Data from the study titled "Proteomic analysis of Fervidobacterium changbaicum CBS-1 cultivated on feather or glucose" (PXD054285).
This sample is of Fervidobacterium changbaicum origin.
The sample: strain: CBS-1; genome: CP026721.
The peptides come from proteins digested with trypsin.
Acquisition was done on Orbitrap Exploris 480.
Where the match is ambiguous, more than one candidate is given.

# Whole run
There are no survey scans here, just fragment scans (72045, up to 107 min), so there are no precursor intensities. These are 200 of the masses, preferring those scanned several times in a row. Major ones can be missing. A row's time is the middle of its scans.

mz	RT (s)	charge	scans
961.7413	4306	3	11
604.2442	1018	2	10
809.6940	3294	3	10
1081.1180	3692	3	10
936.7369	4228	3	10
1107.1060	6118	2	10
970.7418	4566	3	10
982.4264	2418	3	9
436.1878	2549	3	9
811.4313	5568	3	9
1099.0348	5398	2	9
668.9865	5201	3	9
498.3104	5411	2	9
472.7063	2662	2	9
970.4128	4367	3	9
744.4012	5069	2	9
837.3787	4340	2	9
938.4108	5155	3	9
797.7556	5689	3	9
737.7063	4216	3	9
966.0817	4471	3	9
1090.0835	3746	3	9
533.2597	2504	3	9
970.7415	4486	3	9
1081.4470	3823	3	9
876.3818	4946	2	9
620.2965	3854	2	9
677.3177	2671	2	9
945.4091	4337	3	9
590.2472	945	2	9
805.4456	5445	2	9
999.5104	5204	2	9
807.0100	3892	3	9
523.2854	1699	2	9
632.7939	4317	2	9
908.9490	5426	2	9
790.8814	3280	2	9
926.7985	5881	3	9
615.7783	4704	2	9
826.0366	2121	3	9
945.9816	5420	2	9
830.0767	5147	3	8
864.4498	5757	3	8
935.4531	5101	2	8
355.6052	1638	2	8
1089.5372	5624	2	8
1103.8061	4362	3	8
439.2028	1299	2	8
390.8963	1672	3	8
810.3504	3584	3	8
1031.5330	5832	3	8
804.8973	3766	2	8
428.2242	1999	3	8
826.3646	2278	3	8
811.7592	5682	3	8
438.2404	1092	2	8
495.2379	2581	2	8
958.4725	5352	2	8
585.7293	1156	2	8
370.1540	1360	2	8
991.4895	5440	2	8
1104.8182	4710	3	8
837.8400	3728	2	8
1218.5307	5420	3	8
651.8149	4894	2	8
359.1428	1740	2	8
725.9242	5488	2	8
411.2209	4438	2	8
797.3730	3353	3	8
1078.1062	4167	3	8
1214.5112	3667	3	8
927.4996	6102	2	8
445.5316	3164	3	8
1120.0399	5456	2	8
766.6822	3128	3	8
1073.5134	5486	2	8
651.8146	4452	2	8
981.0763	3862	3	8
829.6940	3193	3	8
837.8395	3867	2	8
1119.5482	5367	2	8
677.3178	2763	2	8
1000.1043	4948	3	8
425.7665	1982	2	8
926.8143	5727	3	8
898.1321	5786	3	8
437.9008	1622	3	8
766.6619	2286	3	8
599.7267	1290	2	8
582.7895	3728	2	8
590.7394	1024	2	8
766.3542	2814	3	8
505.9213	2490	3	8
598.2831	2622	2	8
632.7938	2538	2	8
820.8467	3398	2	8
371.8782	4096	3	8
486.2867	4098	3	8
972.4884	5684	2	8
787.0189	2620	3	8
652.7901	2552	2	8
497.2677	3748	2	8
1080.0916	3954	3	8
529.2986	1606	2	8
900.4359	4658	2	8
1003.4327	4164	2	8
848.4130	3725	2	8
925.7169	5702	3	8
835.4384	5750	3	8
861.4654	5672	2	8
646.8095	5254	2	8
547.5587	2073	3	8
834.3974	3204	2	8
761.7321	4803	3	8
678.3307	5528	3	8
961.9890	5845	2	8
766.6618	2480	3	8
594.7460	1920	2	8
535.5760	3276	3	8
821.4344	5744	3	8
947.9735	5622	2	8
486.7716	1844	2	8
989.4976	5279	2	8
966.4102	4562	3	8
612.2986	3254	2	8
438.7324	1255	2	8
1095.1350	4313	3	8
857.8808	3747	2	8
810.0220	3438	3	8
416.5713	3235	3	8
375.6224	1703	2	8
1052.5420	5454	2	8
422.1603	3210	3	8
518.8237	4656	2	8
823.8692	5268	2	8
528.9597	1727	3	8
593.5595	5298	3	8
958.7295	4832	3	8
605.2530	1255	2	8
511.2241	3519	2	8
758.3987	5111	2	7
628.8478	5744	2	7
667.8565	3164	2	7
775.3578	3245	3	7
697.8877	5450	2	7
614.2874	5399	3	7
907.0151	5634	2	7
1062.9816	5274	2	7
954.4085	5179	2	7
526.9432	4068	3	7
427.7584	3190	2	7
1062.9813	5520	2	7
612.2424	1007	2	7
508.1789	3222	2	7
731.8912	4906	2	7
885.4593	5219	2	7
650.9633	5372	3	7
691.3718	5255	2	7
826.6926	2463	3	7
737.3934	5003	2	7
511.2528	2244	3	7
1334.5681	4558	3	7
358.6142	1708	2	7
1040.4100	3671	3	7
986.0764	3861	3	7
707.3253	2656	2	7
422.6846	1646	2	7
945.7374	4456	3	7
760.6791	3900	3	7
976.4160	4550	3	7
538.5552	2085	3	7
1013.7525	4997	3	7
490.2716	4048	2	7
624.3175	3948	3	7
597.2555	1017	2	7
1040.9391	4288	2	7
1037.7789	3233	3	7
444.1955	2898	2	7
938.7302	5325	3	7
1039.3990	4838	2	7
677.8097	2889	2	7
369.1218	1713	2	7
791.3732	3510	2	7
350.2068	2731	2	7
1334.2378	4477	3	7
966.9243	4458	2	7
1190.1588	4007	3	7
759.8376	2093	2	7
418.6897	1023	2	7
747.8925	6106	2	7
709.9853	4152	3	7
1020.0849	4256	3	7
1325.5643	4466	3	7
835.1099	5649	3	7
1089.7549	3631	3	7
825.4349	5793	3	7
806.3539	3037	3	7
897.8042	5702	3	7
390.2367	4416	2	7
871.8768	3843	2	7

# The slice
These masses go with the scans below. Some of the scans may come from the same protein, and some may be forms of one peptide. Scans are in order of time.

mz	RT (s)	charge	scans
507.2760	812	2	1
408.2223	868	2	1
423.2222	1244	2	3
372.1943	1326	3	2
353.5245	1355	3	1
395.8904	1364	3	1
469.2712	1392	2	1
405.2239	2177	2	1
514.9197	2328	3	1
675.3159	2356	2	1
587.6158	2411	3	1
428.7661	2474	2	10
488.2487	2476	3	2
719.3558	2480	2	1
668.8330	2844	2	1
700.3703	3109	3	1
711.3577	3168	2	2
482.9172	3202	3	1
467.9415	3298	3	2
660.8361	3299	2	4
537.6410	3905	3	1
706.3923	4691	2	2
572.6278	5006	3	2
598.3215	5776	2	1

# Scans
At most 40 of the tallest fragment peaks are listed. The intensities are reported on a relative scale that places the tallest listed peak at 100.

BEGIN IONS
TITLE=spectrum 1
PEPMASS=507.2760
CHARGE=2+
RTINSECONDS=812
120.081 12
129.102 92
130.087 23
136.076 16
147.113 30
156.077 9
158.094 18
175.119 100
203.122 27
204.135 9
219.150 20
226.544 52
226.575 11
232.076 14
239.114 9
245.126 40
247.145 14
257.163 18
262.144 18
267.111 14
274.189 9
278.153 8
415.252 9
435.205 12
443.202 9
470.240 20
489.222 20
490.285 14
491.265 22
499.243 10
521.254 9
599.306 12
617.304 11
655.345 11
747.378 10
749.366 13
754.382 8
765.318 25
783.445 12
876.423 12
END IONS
Peptide call: MVKEELHK, probability 98%
Protein: Lon protease (lon, A0ABX5QTJ4)
Peak assignments: 129.102 y1-18; 130.087 y1-17; 147.113 y1; 203.122 a2; 470.240 b4-18; 617.304 b5; 655.345 y5; 783.445 y6

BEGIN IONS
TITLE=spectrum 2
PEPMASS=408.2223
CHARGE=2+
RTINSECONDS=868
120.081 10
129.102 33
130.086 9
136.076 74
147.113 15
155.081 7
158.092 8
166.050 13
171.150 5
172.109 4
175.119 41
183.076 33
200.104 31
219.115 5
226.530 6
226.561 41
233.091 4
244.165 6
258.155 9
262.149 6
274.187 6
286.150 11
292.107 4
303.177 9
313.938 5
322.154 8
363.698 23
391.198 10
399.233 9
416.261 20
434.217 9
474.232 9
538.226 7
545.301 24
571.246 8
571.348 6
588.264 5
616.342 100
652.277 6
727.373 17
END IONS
Peptide call: AQAELQR, probability 99%
Protein: Lon protease (lon, A0ABX5QTJ4)
Peak assignments: 158.092 y1-17; 172.109 a2; 175.119 y1; 183.076 b2-17; 200.104 b2; 286.150 y2-17; 303.177 y2; 363.698 y6-18^2; 399.233 y3-17; 416.261 y3; 545.301 y4; 616.342 y5; 727.373 y6-17

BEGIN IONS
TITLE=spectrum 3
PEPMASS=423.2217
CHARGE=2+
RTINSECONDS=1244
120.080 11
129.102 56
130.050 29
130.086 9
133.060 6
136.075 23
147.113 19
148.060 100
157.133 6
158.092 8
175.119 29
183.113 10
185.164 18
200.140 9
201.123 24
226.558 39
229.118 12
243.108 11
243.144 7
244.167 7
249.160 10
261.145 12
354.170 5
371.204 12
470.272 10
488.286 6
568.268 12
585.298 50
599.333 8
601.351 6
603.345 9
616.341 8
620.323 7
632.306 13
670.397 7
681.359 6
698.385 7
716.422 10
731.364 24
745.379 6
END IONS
Peptide call: KNQVDLE, probability 98%
Protein: Lon protease (lon, A0ABX5QTJ4)
Peak assignments: 130.050 y1-18; 148.060 y1; 243.144 b2; 261.145 y2; 371.204 b3; 470.272 b4; 568.268 b5-17; 585.298 b5; 681.359 b6-17; 698.385 b6

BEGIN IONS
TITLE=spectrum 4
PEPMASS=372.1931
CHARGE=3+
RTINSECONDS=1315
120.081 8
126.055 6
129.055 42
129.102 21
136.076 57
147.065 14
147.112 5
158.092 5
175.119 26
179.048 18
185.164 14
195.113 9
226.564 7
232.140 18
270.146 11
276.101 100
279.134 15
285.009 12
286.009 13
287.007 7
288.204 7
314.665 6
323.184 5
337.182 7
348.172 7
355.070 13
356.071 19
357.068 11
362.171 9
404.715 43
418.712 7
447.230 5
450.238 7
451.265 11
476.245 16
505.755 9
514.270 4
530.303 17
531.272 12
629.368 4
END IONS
Peptide call: SQREYYLR, probability 99%
Protein: Lon protease (lon, A0ABX5QTJ4)
Peak assignments: 136.076 imm Y; 158.092 y1-17; 175.119 y1; 288.204 y2; 450.238 y6^2; 451.265 y3; 505.755 y7-17^2; 514.270 y7^2

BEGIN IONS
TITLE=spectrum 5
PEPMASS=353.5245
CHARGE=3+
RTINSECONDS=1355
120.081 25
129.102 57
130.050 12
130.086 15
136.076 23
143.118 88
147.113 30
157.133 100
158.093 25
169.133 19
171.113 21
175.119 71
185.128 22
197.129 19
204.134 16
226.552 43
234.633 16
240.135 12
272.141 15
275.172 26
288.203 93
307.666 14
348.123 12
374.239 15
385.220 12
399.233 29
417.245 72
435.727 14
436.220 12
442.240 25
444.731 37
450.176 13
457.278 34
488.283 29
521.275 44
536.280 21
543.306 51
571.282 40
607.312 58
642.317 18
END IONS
Peptide call: GLRDEAEIR, probability 99%
Protein: Lon protease (lon, A0ABX5QTJ4)
Peak assignments: 143.118 a2; 158.093 y1-17; 171.113 b2; 175.119 y1; 288.203 y2; 385.220 int LRD; 399.233 y3-18; 417.245 y3; 435.727 y7-18^2; 436.220 y7-17^2; 442.240 b4; 444.731 y7^2; 488.283 y4; 571.282 b5; 642.317 b6

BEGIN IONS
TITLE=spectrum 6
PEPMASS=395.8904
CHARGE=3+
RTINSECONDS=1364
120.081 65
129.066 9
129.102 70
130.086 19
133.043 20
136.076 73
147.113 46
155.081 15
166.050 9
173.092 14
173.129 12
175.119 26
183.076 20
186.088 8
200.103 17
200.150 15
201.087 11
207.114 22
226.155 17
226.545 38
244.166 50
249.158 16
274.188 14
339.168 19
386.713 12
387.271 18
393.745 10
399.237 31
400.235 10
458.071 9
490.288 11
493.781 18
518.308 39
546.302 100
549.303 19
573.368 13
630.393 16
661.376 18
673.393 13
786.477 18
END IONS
Relative to scan 2, the neutral mass is about 370.22 Da heavier. Recurring here: scan 2's b2. Shifted by that mass: scan 2's y2 to 673.393 (y5 here), y3 to 786.477 (y6 here).
Peptide call: AQAELQRLEK, probability 90%
Protein: Lon protease (lon, A0ABX5QTJ4)
Peak assignments: 129.102 y1-18; 130.086 y1-17; 147.113 y1; 183.076 b2-17; 200.103 b2; 393.745 y6^2; 493.781 y8^2; 549.303 y9-17^2; 673.393 y5; 786.477 y6

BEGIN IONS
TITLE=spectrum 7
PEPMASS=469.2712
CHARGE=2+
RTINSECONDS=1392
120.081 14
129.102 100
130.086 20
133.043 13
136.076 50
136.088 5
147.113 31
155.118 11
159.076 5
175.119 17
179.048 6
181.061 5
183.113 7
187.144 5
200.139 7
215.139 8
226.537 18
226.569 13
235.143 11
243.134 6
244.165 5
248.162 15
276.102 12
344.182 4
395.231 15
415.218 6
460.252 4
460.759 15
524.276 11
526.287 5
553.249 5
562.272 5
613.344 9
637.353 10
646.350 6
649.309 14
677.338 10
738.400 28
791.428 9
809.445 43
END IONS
Peptide call: KATLEFTK, probability 99%
Protein: Lon protease (lon, A0ABX5QTJ4)
Peak assignments: 120.081 imm F; 129.102 y1-18; 130.086 y1-17; 147.113 y1; 183.113 b2-17; 200.139 b2; 248.162 y2; 344.182 int TLE; 395.231 y3; 415.218 int ATLE; 460.759 precursor-17^2; 524.276 y4; 526.287 b5-17; 637.353 y5; 738.400 y6; 791.428 b7; 809.445 y7

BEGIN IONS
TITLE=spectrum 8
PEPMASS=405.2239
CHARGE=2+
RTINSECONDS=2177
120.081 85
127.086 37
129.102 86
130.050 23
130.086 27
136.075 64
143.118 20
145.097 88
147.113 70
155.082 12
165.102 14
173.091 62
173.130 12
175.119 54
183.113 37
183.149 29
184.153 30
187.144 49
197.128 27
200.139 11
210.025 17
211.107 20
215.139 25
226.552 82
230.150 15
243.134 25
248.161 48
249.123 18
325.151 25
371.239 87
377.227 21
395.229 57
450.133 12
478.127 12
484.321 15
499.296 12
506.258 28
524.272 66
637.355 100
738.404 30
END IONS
Relative to scan 7, this peptide measures about 128.09 Da lighter. The peaks in common include scan 7's y1, y2, y3, y4, y5 and y6.
Peptide call: ATLEFTK, probability 99%
Protein: Lon protease (lon, A0ABX5QTJ4)
Peak assignments: 120.081 imm F; 129.102 y1-18; 130.086 y1-17; 145.097 a2; 147.113 y1; 155.082 b2-18; 173.091 b2; 187.144 int TL-28; 197.128 int TL-18; 215.139 int TL; 230.150 y2-18; 243.134 int LE; 248.161 y2; 249.123 int FT; 395.229 y3; 506.258 y4-18; 524.272 y4; 637.355 y5; 738.404 y6

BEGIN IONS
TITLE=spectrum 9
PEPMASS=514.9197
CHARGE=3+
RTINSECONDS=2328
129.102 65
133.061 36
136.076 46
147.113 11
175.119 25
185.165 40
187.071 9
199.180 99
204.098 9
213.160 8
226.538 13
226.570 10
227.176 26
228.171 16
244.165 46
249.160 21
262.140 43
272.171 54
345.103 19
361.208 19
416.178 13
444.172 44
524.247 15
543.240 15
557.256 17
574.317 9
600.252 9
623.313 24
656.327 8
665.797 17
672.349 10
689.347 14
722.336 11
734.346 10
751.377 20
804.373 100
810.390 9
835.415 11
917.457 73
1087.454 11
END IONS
Peptide call: VLNEDHYGLEEPK, probability 99%
Protein: Lon protease (lon, A0ABX5QTJ4)
Peak assignments: 129.102 y1-18; 136.076 imm Y; 147.113 y1; 185.165 a2; 213.160 b2; 244.165 y2; 665.797 y11^2; 672.349 y6; 722.336 y12^2; 835.415 y7

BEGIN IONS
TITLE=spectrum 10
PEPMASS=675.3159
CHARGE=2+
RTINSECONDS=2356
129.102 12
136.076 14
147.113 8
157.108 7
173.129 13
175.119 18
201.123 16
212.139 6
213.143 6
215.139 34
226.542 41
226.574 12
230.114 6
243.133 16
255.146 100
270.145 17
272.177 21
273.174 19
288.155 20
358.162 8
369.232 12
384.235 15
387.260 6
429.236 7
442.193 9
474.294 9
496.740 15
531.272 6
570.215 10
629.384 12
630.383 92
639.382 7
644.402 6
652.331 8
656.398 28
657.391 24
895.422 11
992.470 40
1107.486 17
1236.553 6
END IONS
Peptide call: IEDPNENDLYK, probability 99%
Protein: Lon protease (lon, A0ABX5QTJ4)
Peak assignments: 129.102 y1-18; 136.076 imm Y; 147.113 y1; 215.139 a2; 243.133 b2; 358.162 b3; 496.740 y8^2; 570.215 int PNEND; 652.331 y5; 895.422 y7; 992.470 y8; 1107.486 y9; 1236.553 y10

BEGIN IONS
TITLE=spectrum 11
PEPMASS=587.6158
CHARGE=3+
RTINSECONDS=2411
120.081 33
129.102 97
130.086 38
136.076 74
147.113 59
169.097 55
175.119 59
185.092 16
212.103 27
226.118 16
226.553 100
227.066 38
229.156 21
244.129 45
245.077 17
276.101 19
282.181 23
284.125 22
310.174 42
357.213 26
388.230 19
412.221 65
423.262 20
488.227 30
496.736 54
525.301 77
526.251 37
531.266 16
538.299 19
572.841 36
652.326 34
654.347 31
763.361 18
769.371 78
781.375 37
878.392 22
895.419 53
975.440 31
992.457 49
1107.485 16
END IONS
Compared with scan 10, the neutral mass is about 411.21 Da heavier. The peaks in common include that scan's y1, y5, y7, y8, y8^2 and y9. Moved by the same mass: scan 10's b2 to 654.347 (b6 here), b3 to 769.371 (b7 here).
Peptide call: KDPAIEDPNENDLYK, probability 99%
Protein: Lon protease (lon, A0ABX5QTJ4)
Peak assignments: 129.102 y1-18; 130.086 y1-17; 136.076 imm Y; 147.113 y1; 169.097 int PA; 212.103 int PN; 226.118 b2-18; 227.066 int ED-18; 244.129 b2; 245.077 int ED; 282.181 int PAI; 284.125 int DPA; 310.174 y2; 412.221 b4; 423.262 y3; 488.227 y8-17^2; 496.736 y8^2; 525.301 b5; 526.251 int PAIED; 652.326 y5; 654.347 b6; 763.361 y6-18; 769.371 b7; 781.375 y6; 878.392 y7-17; 895.419 y7; 975.440 y8-17; 992.457 y8; 1107.485 y9

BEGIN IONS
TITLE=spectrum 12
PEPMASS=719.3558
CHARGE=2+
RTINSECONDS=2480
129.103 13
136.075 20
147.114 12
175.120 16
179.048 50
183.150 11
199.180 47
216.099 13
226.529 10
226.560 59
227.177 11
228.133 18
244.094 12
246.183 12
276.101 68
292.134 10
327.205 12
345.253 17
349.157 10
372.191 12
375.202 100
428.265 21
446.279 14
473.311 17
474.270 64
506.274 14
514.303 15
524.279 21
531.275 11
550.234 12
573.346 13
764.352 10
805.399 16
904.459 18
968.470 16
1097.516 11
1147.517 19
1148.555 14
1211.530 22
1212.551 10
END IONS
Peptide call: IINEYTM[Oxidation]EPGVR, probability 90%
Protein: Lon protease (lon, A0ABX5QTJ4)
Peak assignments: 136.075 imm Y; 175.120 y1; 199.180 a2; 227.177 b2; 428.265 y4; 805.399 y7; 904.459 y8-64; 1147.517 b10-17

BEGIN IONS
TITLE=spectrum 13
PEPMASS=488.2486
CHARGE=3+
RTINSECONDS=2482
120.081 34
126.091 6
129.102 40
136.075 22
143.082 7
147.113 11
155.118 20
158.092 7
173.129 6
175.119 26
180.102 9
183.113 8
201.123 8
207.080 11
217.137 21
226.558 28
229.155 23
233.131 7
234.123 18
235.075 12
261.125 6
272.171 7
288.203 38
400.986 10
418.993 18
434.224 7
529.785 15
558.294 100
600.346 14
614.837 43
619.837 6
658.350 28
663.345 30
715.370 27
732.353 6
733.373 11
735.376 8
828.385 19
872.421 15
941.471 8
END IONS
Peptide call: M[Oxidation]SLGGLRDEAEIR, probability 99%
Protein: Lon protease (lon, A0ABX5QTJ4)
Peak assignments: 158.092 y1-17; 175.119 y1; 207.080 a2; 235.075 b2; 288.203 y2; 529.785 y9^2; 558.294 y10^2; 614.837 y11^2; 658.350 y12^2; 732.353 y6

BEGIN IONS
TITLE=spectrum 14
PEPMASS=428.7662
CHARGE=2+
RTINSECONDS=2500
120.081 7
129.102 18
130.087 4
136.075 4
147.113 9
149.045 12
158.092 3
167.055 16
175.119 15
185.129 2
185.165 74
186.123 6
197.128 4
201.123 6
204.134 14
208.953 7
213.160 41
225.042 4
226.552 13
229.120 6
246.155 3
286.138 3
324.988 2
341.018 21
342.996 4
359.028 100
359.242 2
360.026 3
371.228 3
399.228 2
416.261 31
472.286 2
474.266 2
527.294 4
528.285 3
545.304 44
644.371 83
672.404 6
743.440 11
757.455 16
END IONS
Peptide call: VLVEGIAR, probability 99%
Protein: Lon protease (lon, A0ABX5QTJ4)
Peak assignments: 158.092 y1-17; 175.119 y1; 185.129 int IA; 185.165 a2; 213.160 b2; 246.155 y2; 286.138 int VEG; 359.242 y3; 416.261 y4; 527.294 y5-18; 545.304 y5; 644.371 y6; 757.455 y7

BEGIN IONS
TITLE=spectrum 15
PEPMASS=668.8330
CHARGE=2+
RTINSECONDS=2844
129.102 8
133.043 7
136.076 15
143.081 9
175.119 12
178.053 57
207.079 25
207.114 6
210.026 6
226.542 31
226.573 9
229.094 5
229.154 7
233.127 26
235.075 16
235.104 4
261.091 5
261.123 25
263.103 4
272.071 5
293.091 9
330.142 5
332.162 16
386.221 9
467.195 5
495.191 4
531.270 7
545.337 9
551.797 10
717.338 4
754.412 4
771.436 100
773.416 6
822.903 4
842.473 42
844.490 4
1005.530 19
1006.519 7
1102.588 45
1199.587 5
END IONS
Peptide call: M[Oxidation]SPYAPEASVIR, probability 99%
Protein: Lon protease (lon, A0ABX5QTJ4)
Peak assignments: 136.076 imm Y; 175.119 y1; 207.079 a2; 233.127 int PY-28; 235.075 b2; 261.123 int PY; 332.162 int PYA; 386.221 y7^2; 467.195 a4; 495.191 b4; 545.337 y5; 551.797 y10^2; 754.412 y7-17; 771.436 y7; 842.473 y8; 1005.530 y9; 1102.588 y10

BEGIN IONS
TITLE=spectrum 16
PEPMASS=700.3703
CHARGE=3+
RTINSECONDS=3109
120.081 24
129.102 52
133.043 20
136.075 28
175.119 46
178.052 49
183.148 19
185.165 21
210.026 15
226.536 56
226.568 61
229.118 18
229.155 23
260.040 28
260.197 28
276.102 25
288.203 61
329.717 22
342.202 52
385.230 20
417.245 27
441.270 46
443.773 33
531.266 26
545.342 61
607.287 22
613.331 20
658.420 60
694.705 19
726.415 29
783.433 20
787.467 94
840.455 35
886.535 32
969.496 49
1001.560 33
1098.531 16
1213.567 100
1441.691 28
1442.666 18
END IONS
Peptide call: VIRDELGGEEDVEIKEIR, probability 99%
Protein: Lon protease (lon, A0ABX5QTJ4)
Peak assignments: 175.119 y1; 185.165 a2; 229.118 int VE; 288.203 y2; 329.717 y5^2; 342.202 int VEI; 385.230 y6-18^2; 417.245 y3; 443.773 y7^2; 545.342 y4; 607.287 b11^2; 613.331 b5; 658.420 y5; 726.415 b6; 783.433 b7; 787.467 y6; 840.455 b8; 886.535 y7; 969.496 b9; 1001.560 y8; 1098.531 b10; 1213.567 b11; 1441.691 b13

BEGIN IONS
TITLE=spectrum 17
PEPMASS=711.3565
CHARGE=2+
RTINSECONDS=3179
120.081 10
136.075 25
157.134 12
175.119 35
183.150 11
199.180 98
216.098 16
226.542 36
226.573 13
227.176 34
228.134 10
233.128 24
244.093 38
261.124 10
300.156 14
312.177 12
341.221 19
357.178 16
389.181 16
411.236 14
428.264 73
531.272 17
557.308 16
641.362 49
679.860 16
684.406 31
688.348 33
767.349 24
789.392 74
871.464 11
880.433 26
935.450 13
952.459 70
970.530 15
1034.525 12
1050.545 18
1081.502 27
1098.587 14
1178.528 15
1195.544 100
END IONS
Against scan 12, this peptide measures about 16.00 Da lighter. The peaks in common include scan 12's b2, y1 and y4. Moved by the same mass: that scan's y7 to 789.392.
Peptide call: IINEYTMEPGVR, probability 99%
Protein: Lon protease (lon, A0ABX5QTJ4)
Peak assignments: 136.075 imm Y; 175.119 y1; 199.180 a2; 216.098 int NE-28; 227.176 b2; 228.134 int IN; 244.093 int NE; 341.221 b3; 357.178 int INE; 411.236 y4-17; 428.264 y4; 557.308 y5; 688.348 y6; 789.392 y7; 952.459 y8; 1081.502 y9; 1178.528 y10-17; 1195.544 y10

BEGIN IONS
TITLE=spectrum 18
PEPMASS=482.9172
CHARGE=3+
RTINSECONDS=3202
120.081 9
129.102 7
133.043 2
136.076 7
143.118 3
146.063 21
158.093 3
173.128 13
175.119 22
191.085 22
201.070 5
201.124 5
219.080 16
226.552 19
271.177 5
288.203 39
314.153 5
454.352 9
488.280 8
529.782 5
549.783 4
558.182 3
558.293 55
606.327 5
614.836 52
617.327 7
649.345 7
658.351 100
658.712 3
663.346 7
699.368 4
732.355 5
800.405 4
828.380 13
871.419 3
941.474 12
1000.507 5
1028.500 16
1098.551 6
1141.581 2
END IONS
Relative to scan 13, this peptide measures about 15.99 Da lighter. The peaks in common include scan 13's y1, y2, y6, y9^2, y10^2, y11^2 and y12^2. Shifted by that mass: that scan's b2 to 219.080.
Peptide call: MSLGGLRDEAEIR, probability 99%
Protein: Lon protease (lon, A0ABX5QTJ4)
Peak assignments: 158.093 y1-17; 173.128 int SL-28; 175.119 y1; 191.085 a2; 201.070 b2-18; 201.124 int SL; 219.080 b2; 271.177 y2-17; 288.203 y2; 314.153 b3-18; 488.280 y4; 529.782 y9^2; 549.783 y10-17^2; 558.293 y10^2; 606.327 y11-17^2; 614.836 y11^2; 617.327 y5; 649.345 y12-18^2; 658.351 y12^2; 732.355 y6; 871.419 y7-17; 1098.551 y10-17

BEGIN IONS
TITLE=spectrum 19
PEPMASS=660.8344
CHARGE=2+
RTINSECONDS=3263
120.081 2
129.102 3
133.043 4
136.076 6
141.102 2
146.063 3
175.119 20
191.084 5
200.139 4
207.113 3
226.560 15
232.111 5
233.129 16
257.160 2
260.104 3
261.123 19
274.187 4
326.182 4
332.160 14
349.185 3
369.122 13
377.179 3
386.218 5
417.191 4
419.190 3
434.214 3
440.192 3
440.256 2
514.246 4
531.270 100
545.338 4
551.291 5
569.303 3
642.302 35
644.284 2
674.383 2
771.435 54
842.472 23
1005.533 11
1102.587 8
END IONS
Relative to scan 15, the neutral mass is about 16.00 Da lighter. Recurring here: scan 15's y1, y5, y7, y7^2, y8, y9 and y10.
Peptide call: MSPYAPEASVIR, probability 95%
Protein: Lon protease (lon, A0ABX5QTJ4)
Peak assignments: 136.076 imm Y; 175.119 y1; 191.084 a2; 332.160 int PYA; 386.218 y7^2; 419.190 int SPYA; 545.338 y5; 674.383 y6; 771.435 y7; 842.472 y8; 1005.533 y9; 1102.587 y10

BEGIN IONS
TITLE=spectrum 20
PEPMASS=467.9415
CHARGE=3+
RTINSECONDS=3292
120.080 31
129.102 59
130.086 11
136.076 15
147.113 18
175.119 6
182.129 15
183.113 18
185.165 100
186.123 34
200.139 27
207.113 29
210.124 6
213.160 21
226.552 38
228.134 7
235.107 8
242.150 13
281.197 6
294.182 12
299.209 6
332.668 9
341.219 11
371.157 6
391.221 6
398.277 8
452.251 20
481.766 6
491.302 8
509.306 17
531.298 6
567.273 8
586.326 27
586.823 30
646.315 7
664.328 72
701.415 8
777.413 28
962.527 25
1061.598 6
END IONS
Peptide call: VIQVGKLPDGTFK, probability 99%
Protein: Lon protease (lon, A0ABX5QTJ4)
Peak assignments: 120.080 imm F; 129.102 y1-18; 130.086 y1-17; 147.113 y1; 185.165 a2; 186.123 int GK; 200.139 int QV-28; 213.160 b2; 228.134 int QV; 242.150 int IQ; 294.182 y2; 299.209 int GKL; 332.668 y6^2; 341.219 b3; 371.157 int PDGT; 398.277 int VGKL; 452.251 y4; 481.766 y9^2; 531.298 y10^2; 567.273 y5; 586.326 y11-18^2; 586.823 y11-17^2; 646.315 y6-18; 664.328 y6; 777.413 y7; 962.527 y9; 1061.598 y10

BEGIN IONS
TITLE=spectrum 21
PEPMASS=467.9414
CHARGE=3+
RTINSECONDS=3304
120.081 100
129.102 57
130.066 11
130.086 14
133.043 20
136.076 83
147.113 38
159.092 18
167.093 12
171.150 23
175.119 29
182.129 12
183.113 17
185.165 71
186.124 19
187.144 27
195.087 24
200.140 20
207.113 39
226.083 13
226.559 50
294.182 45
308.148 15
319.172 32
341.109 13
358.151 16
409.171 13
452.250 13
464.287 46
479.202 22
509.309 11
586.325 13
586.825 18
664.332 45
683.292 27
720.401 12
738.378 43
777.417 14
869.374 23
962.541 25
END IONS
The same precursor as scan 20 and at about the same time. The peaks in common include scan 20's y1, y2, y4, y6, y7 and y9.
Peptide call: VIQVGKLPDGTFK, probability 99%
Protein: Lon protease (lon, A0ABX5QTJ4)
Peak assignments: 120.081 imm F; 129.102 y1-18; 130.086 y1-17; 147.113 y1; 185.165 a2; 294.182 y2; 452.250 y4; 586.325 y11-18^2; 586.825 y11-17^2; 664.332 y6; 777.417 y7; 962.541 y9

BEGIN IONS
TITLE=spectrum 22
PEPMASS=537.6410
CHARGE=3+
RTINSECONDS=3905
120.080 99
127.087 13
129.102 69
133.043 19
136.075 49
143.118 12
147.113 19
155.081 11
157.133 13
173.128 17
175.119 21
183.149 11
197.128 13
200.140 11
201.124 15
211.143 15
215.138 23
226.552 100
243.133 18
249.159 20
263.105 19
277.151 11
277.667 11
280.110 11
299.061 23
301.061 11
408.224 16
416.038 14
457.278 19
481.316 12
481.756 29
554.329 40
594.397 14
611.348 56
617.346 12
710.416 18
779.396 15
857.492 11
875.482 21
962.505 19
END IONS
Peptide call: AKAPIIC[Carbamidomethyl]FVGPPGVGK, probability 99%
Protein: Lon protease (lon, A0ABX5QTJ4)
Peak assignments: 120.080 imm F; 127.087 b3-18^2; 129.102 y1-18; 133.043 imm C(cam); 147.113 y1; 200.140 b2; 277.667 y6^2; 408.224 int PPGVG; 457.278 y5; 481.316 b5; 554.329 y6; 594.397 b6; 611.348 y7; 617.346 b12-18^2; 710.416 y8; 857.492 y9

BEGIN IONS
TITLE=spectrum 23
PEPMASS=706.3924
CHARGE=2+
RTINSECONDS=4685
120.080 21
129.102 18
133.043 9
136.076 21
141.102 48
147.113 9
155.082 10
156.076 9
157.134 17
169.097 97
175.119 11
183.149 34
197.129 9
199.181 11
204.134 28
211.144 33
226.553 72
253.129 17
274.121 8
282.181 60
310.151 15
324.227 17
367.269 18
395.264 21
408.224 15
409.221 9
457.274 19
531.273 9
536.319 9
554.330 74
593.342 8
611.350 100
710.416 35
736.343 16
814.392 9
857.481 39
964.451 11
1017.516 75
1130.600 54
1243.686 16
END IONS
Compared with scan 22, this peptide measures about 199.13 Da lighter. Recurring here: that scan's y1, y5, y6, y7, y8 and y9. Moved by the same mass: that scan's b5 to 282.181 (b3 here), b6 to 395.264 (b4 here).
Peptide call: APIIC[Carbamidomethyl]FVGPPGVGK, probability 99%
Protein: Lon protease (lon, A0ABX5QTJ4)
Peak assignments: 120.080 imm F; 129.102 y1-18; 133.043 imm C(cam); 141.102 a2; 147.113 y1; 155.082 int GP; 169.097 b2; 183.149 int PI-28; 204.134 y2; 211.144 int PI; 274.121 int IC[Carbamidomethyl]; 282.181 b3; 324.227 int PII; 367.269 a4; 395.264 b4; 408.224 int PPGVG; 457.274 y5; 554.330 y6; 611.350 y7; 710.416 y8; 857.481 y9; 1017.516 y10; 1130.600 y11; 1243.686 y12

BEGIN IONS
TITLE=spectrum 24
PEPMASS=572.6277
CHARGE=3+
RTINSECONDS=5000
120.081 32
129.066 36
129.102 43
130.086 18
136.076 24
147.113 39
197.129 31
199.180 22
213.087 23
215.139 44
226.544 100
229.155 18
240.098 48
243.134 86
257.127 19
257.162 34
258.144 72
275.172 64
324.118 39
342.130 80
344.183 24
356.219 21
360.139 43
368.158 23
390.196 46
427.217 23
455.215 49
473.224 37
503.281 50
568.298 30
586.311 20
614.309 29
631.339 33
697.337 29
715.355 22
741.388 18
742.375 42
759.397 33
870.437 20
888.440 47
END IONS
Peptide call: ETELLEIEQQLDQK, probability 99%
Protein: Lon protease (lon, A0ABX5QTJ4)
Peak assignments: 129.102 y1-18; 130.086 y1-17; 147.113 y1; 213.087 b2-18; 215.139 int EL-28; 243.134 int EL; 257.162 y2-18; 258.144 y2-17; 275.172 y2; 342.130 b3-18; 344.183 int TEL; 356.219 int ELL; 360.139 b3; 390.196 y3; 455.215 b4-18; 473.224 b4; 503.281 y4; 568.298 b5-18; 586.311 b5; 614.309 y5-17; 631.339 y5; 697.337 b6-18; 715.355 b6; 741.388 y6-18; 742.375 y6-17; 759.397 y6; 870.437 y7-18; 888.440 y7

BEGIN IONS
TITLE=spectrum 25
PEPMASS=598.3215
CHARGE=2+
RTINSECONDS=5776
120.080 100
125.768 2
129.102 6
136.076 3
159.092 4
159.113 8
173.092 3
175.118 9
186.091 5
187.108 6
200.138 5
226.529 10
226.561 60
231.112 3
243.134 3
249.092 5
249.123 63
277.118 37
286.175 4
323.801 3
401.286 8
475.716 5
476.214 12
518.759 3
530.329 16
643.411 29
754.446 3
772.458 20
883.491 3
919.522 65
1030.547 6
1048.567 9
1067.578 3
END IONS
Peptide call: FEFELEILR, probability 99%
Protein: Lon protease (lon, A0ABX5QTJ4)
Peak assignments: 120.080 imm F; 175.118 y1; 243.134 int EL; 249.123 a2; 277.118 b2; 401.286 y3; 530.329 y4; 643.411 y5; 754.446 y6-18; 772.458 y6; 919.522 y7; 1030.547 y8-18; 1048.567 y8

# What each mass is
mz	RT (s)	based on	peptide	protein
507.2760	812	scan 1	MVKEELHK	lon
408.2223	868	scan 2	AQAELQR	lon
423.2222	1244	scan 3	KNQVDLE	lon
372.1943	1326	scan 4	SQREYYLR	lon
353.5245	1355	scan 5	GLRDEAEIR	lon
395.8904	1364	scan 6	AQAELQRLEK	lon
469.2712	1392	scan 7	KATLEFTK	lon
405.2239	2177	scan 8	ATLEFTK	lon
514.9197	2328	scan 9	VLNEDHYGLEEPK	lon
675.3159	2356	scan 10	IEDPNENDLYK	lon
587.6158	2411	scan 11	KDPAIEDPNENDLYK	lon
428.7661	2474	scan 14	VLVEGIAR	lon
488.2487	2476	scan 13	M[Oxidation]SLGGLRDEAEIR	lon
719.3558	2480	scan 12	IINEYTM[Oxidation]EPGVR	lon
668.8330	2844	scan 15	M[Oxidation]SPYAPEASVIR	lon
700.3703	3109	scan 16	VIRDELGGEEDVEIKEIR	lon
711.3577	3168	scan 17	IINEYTMEPGVR	lon
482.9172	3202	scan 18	MSLGGLRDEAEIR	lon
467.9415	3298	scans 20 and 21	VIQVGKLPDGTFK	lon
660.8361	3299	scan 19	MSPYAPEASVIR	lon
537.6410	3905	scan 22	AKAPIIC[Carbamidomethyl]FVGPPGVGK	lon
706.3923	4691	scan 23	APIIC[Carbamidomethyl]FVGPPGVGK	lon
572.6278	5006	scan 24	ETELLEIEQQLDQK	lon
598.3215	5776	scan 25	FEFELEILR	lon

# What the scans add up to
- Scans 1, 2, 3, 4, 5, 6, 7, 8, 9, 10, 11, 12, 13, 14, 15, 16, 17, 18, 19, 20, 21, 22, 23, 24 and 25: 21 peptides of Lon protease (lon, A0ABX5QTJ4). These scans cover residues 81-95, 102-122, 134-142, 157-164, 227-240, 248-255, 260-277, 293-314, 341-353, 369-384, 402-414, 555-566, 578-585 and 759-765 of its 816 residues.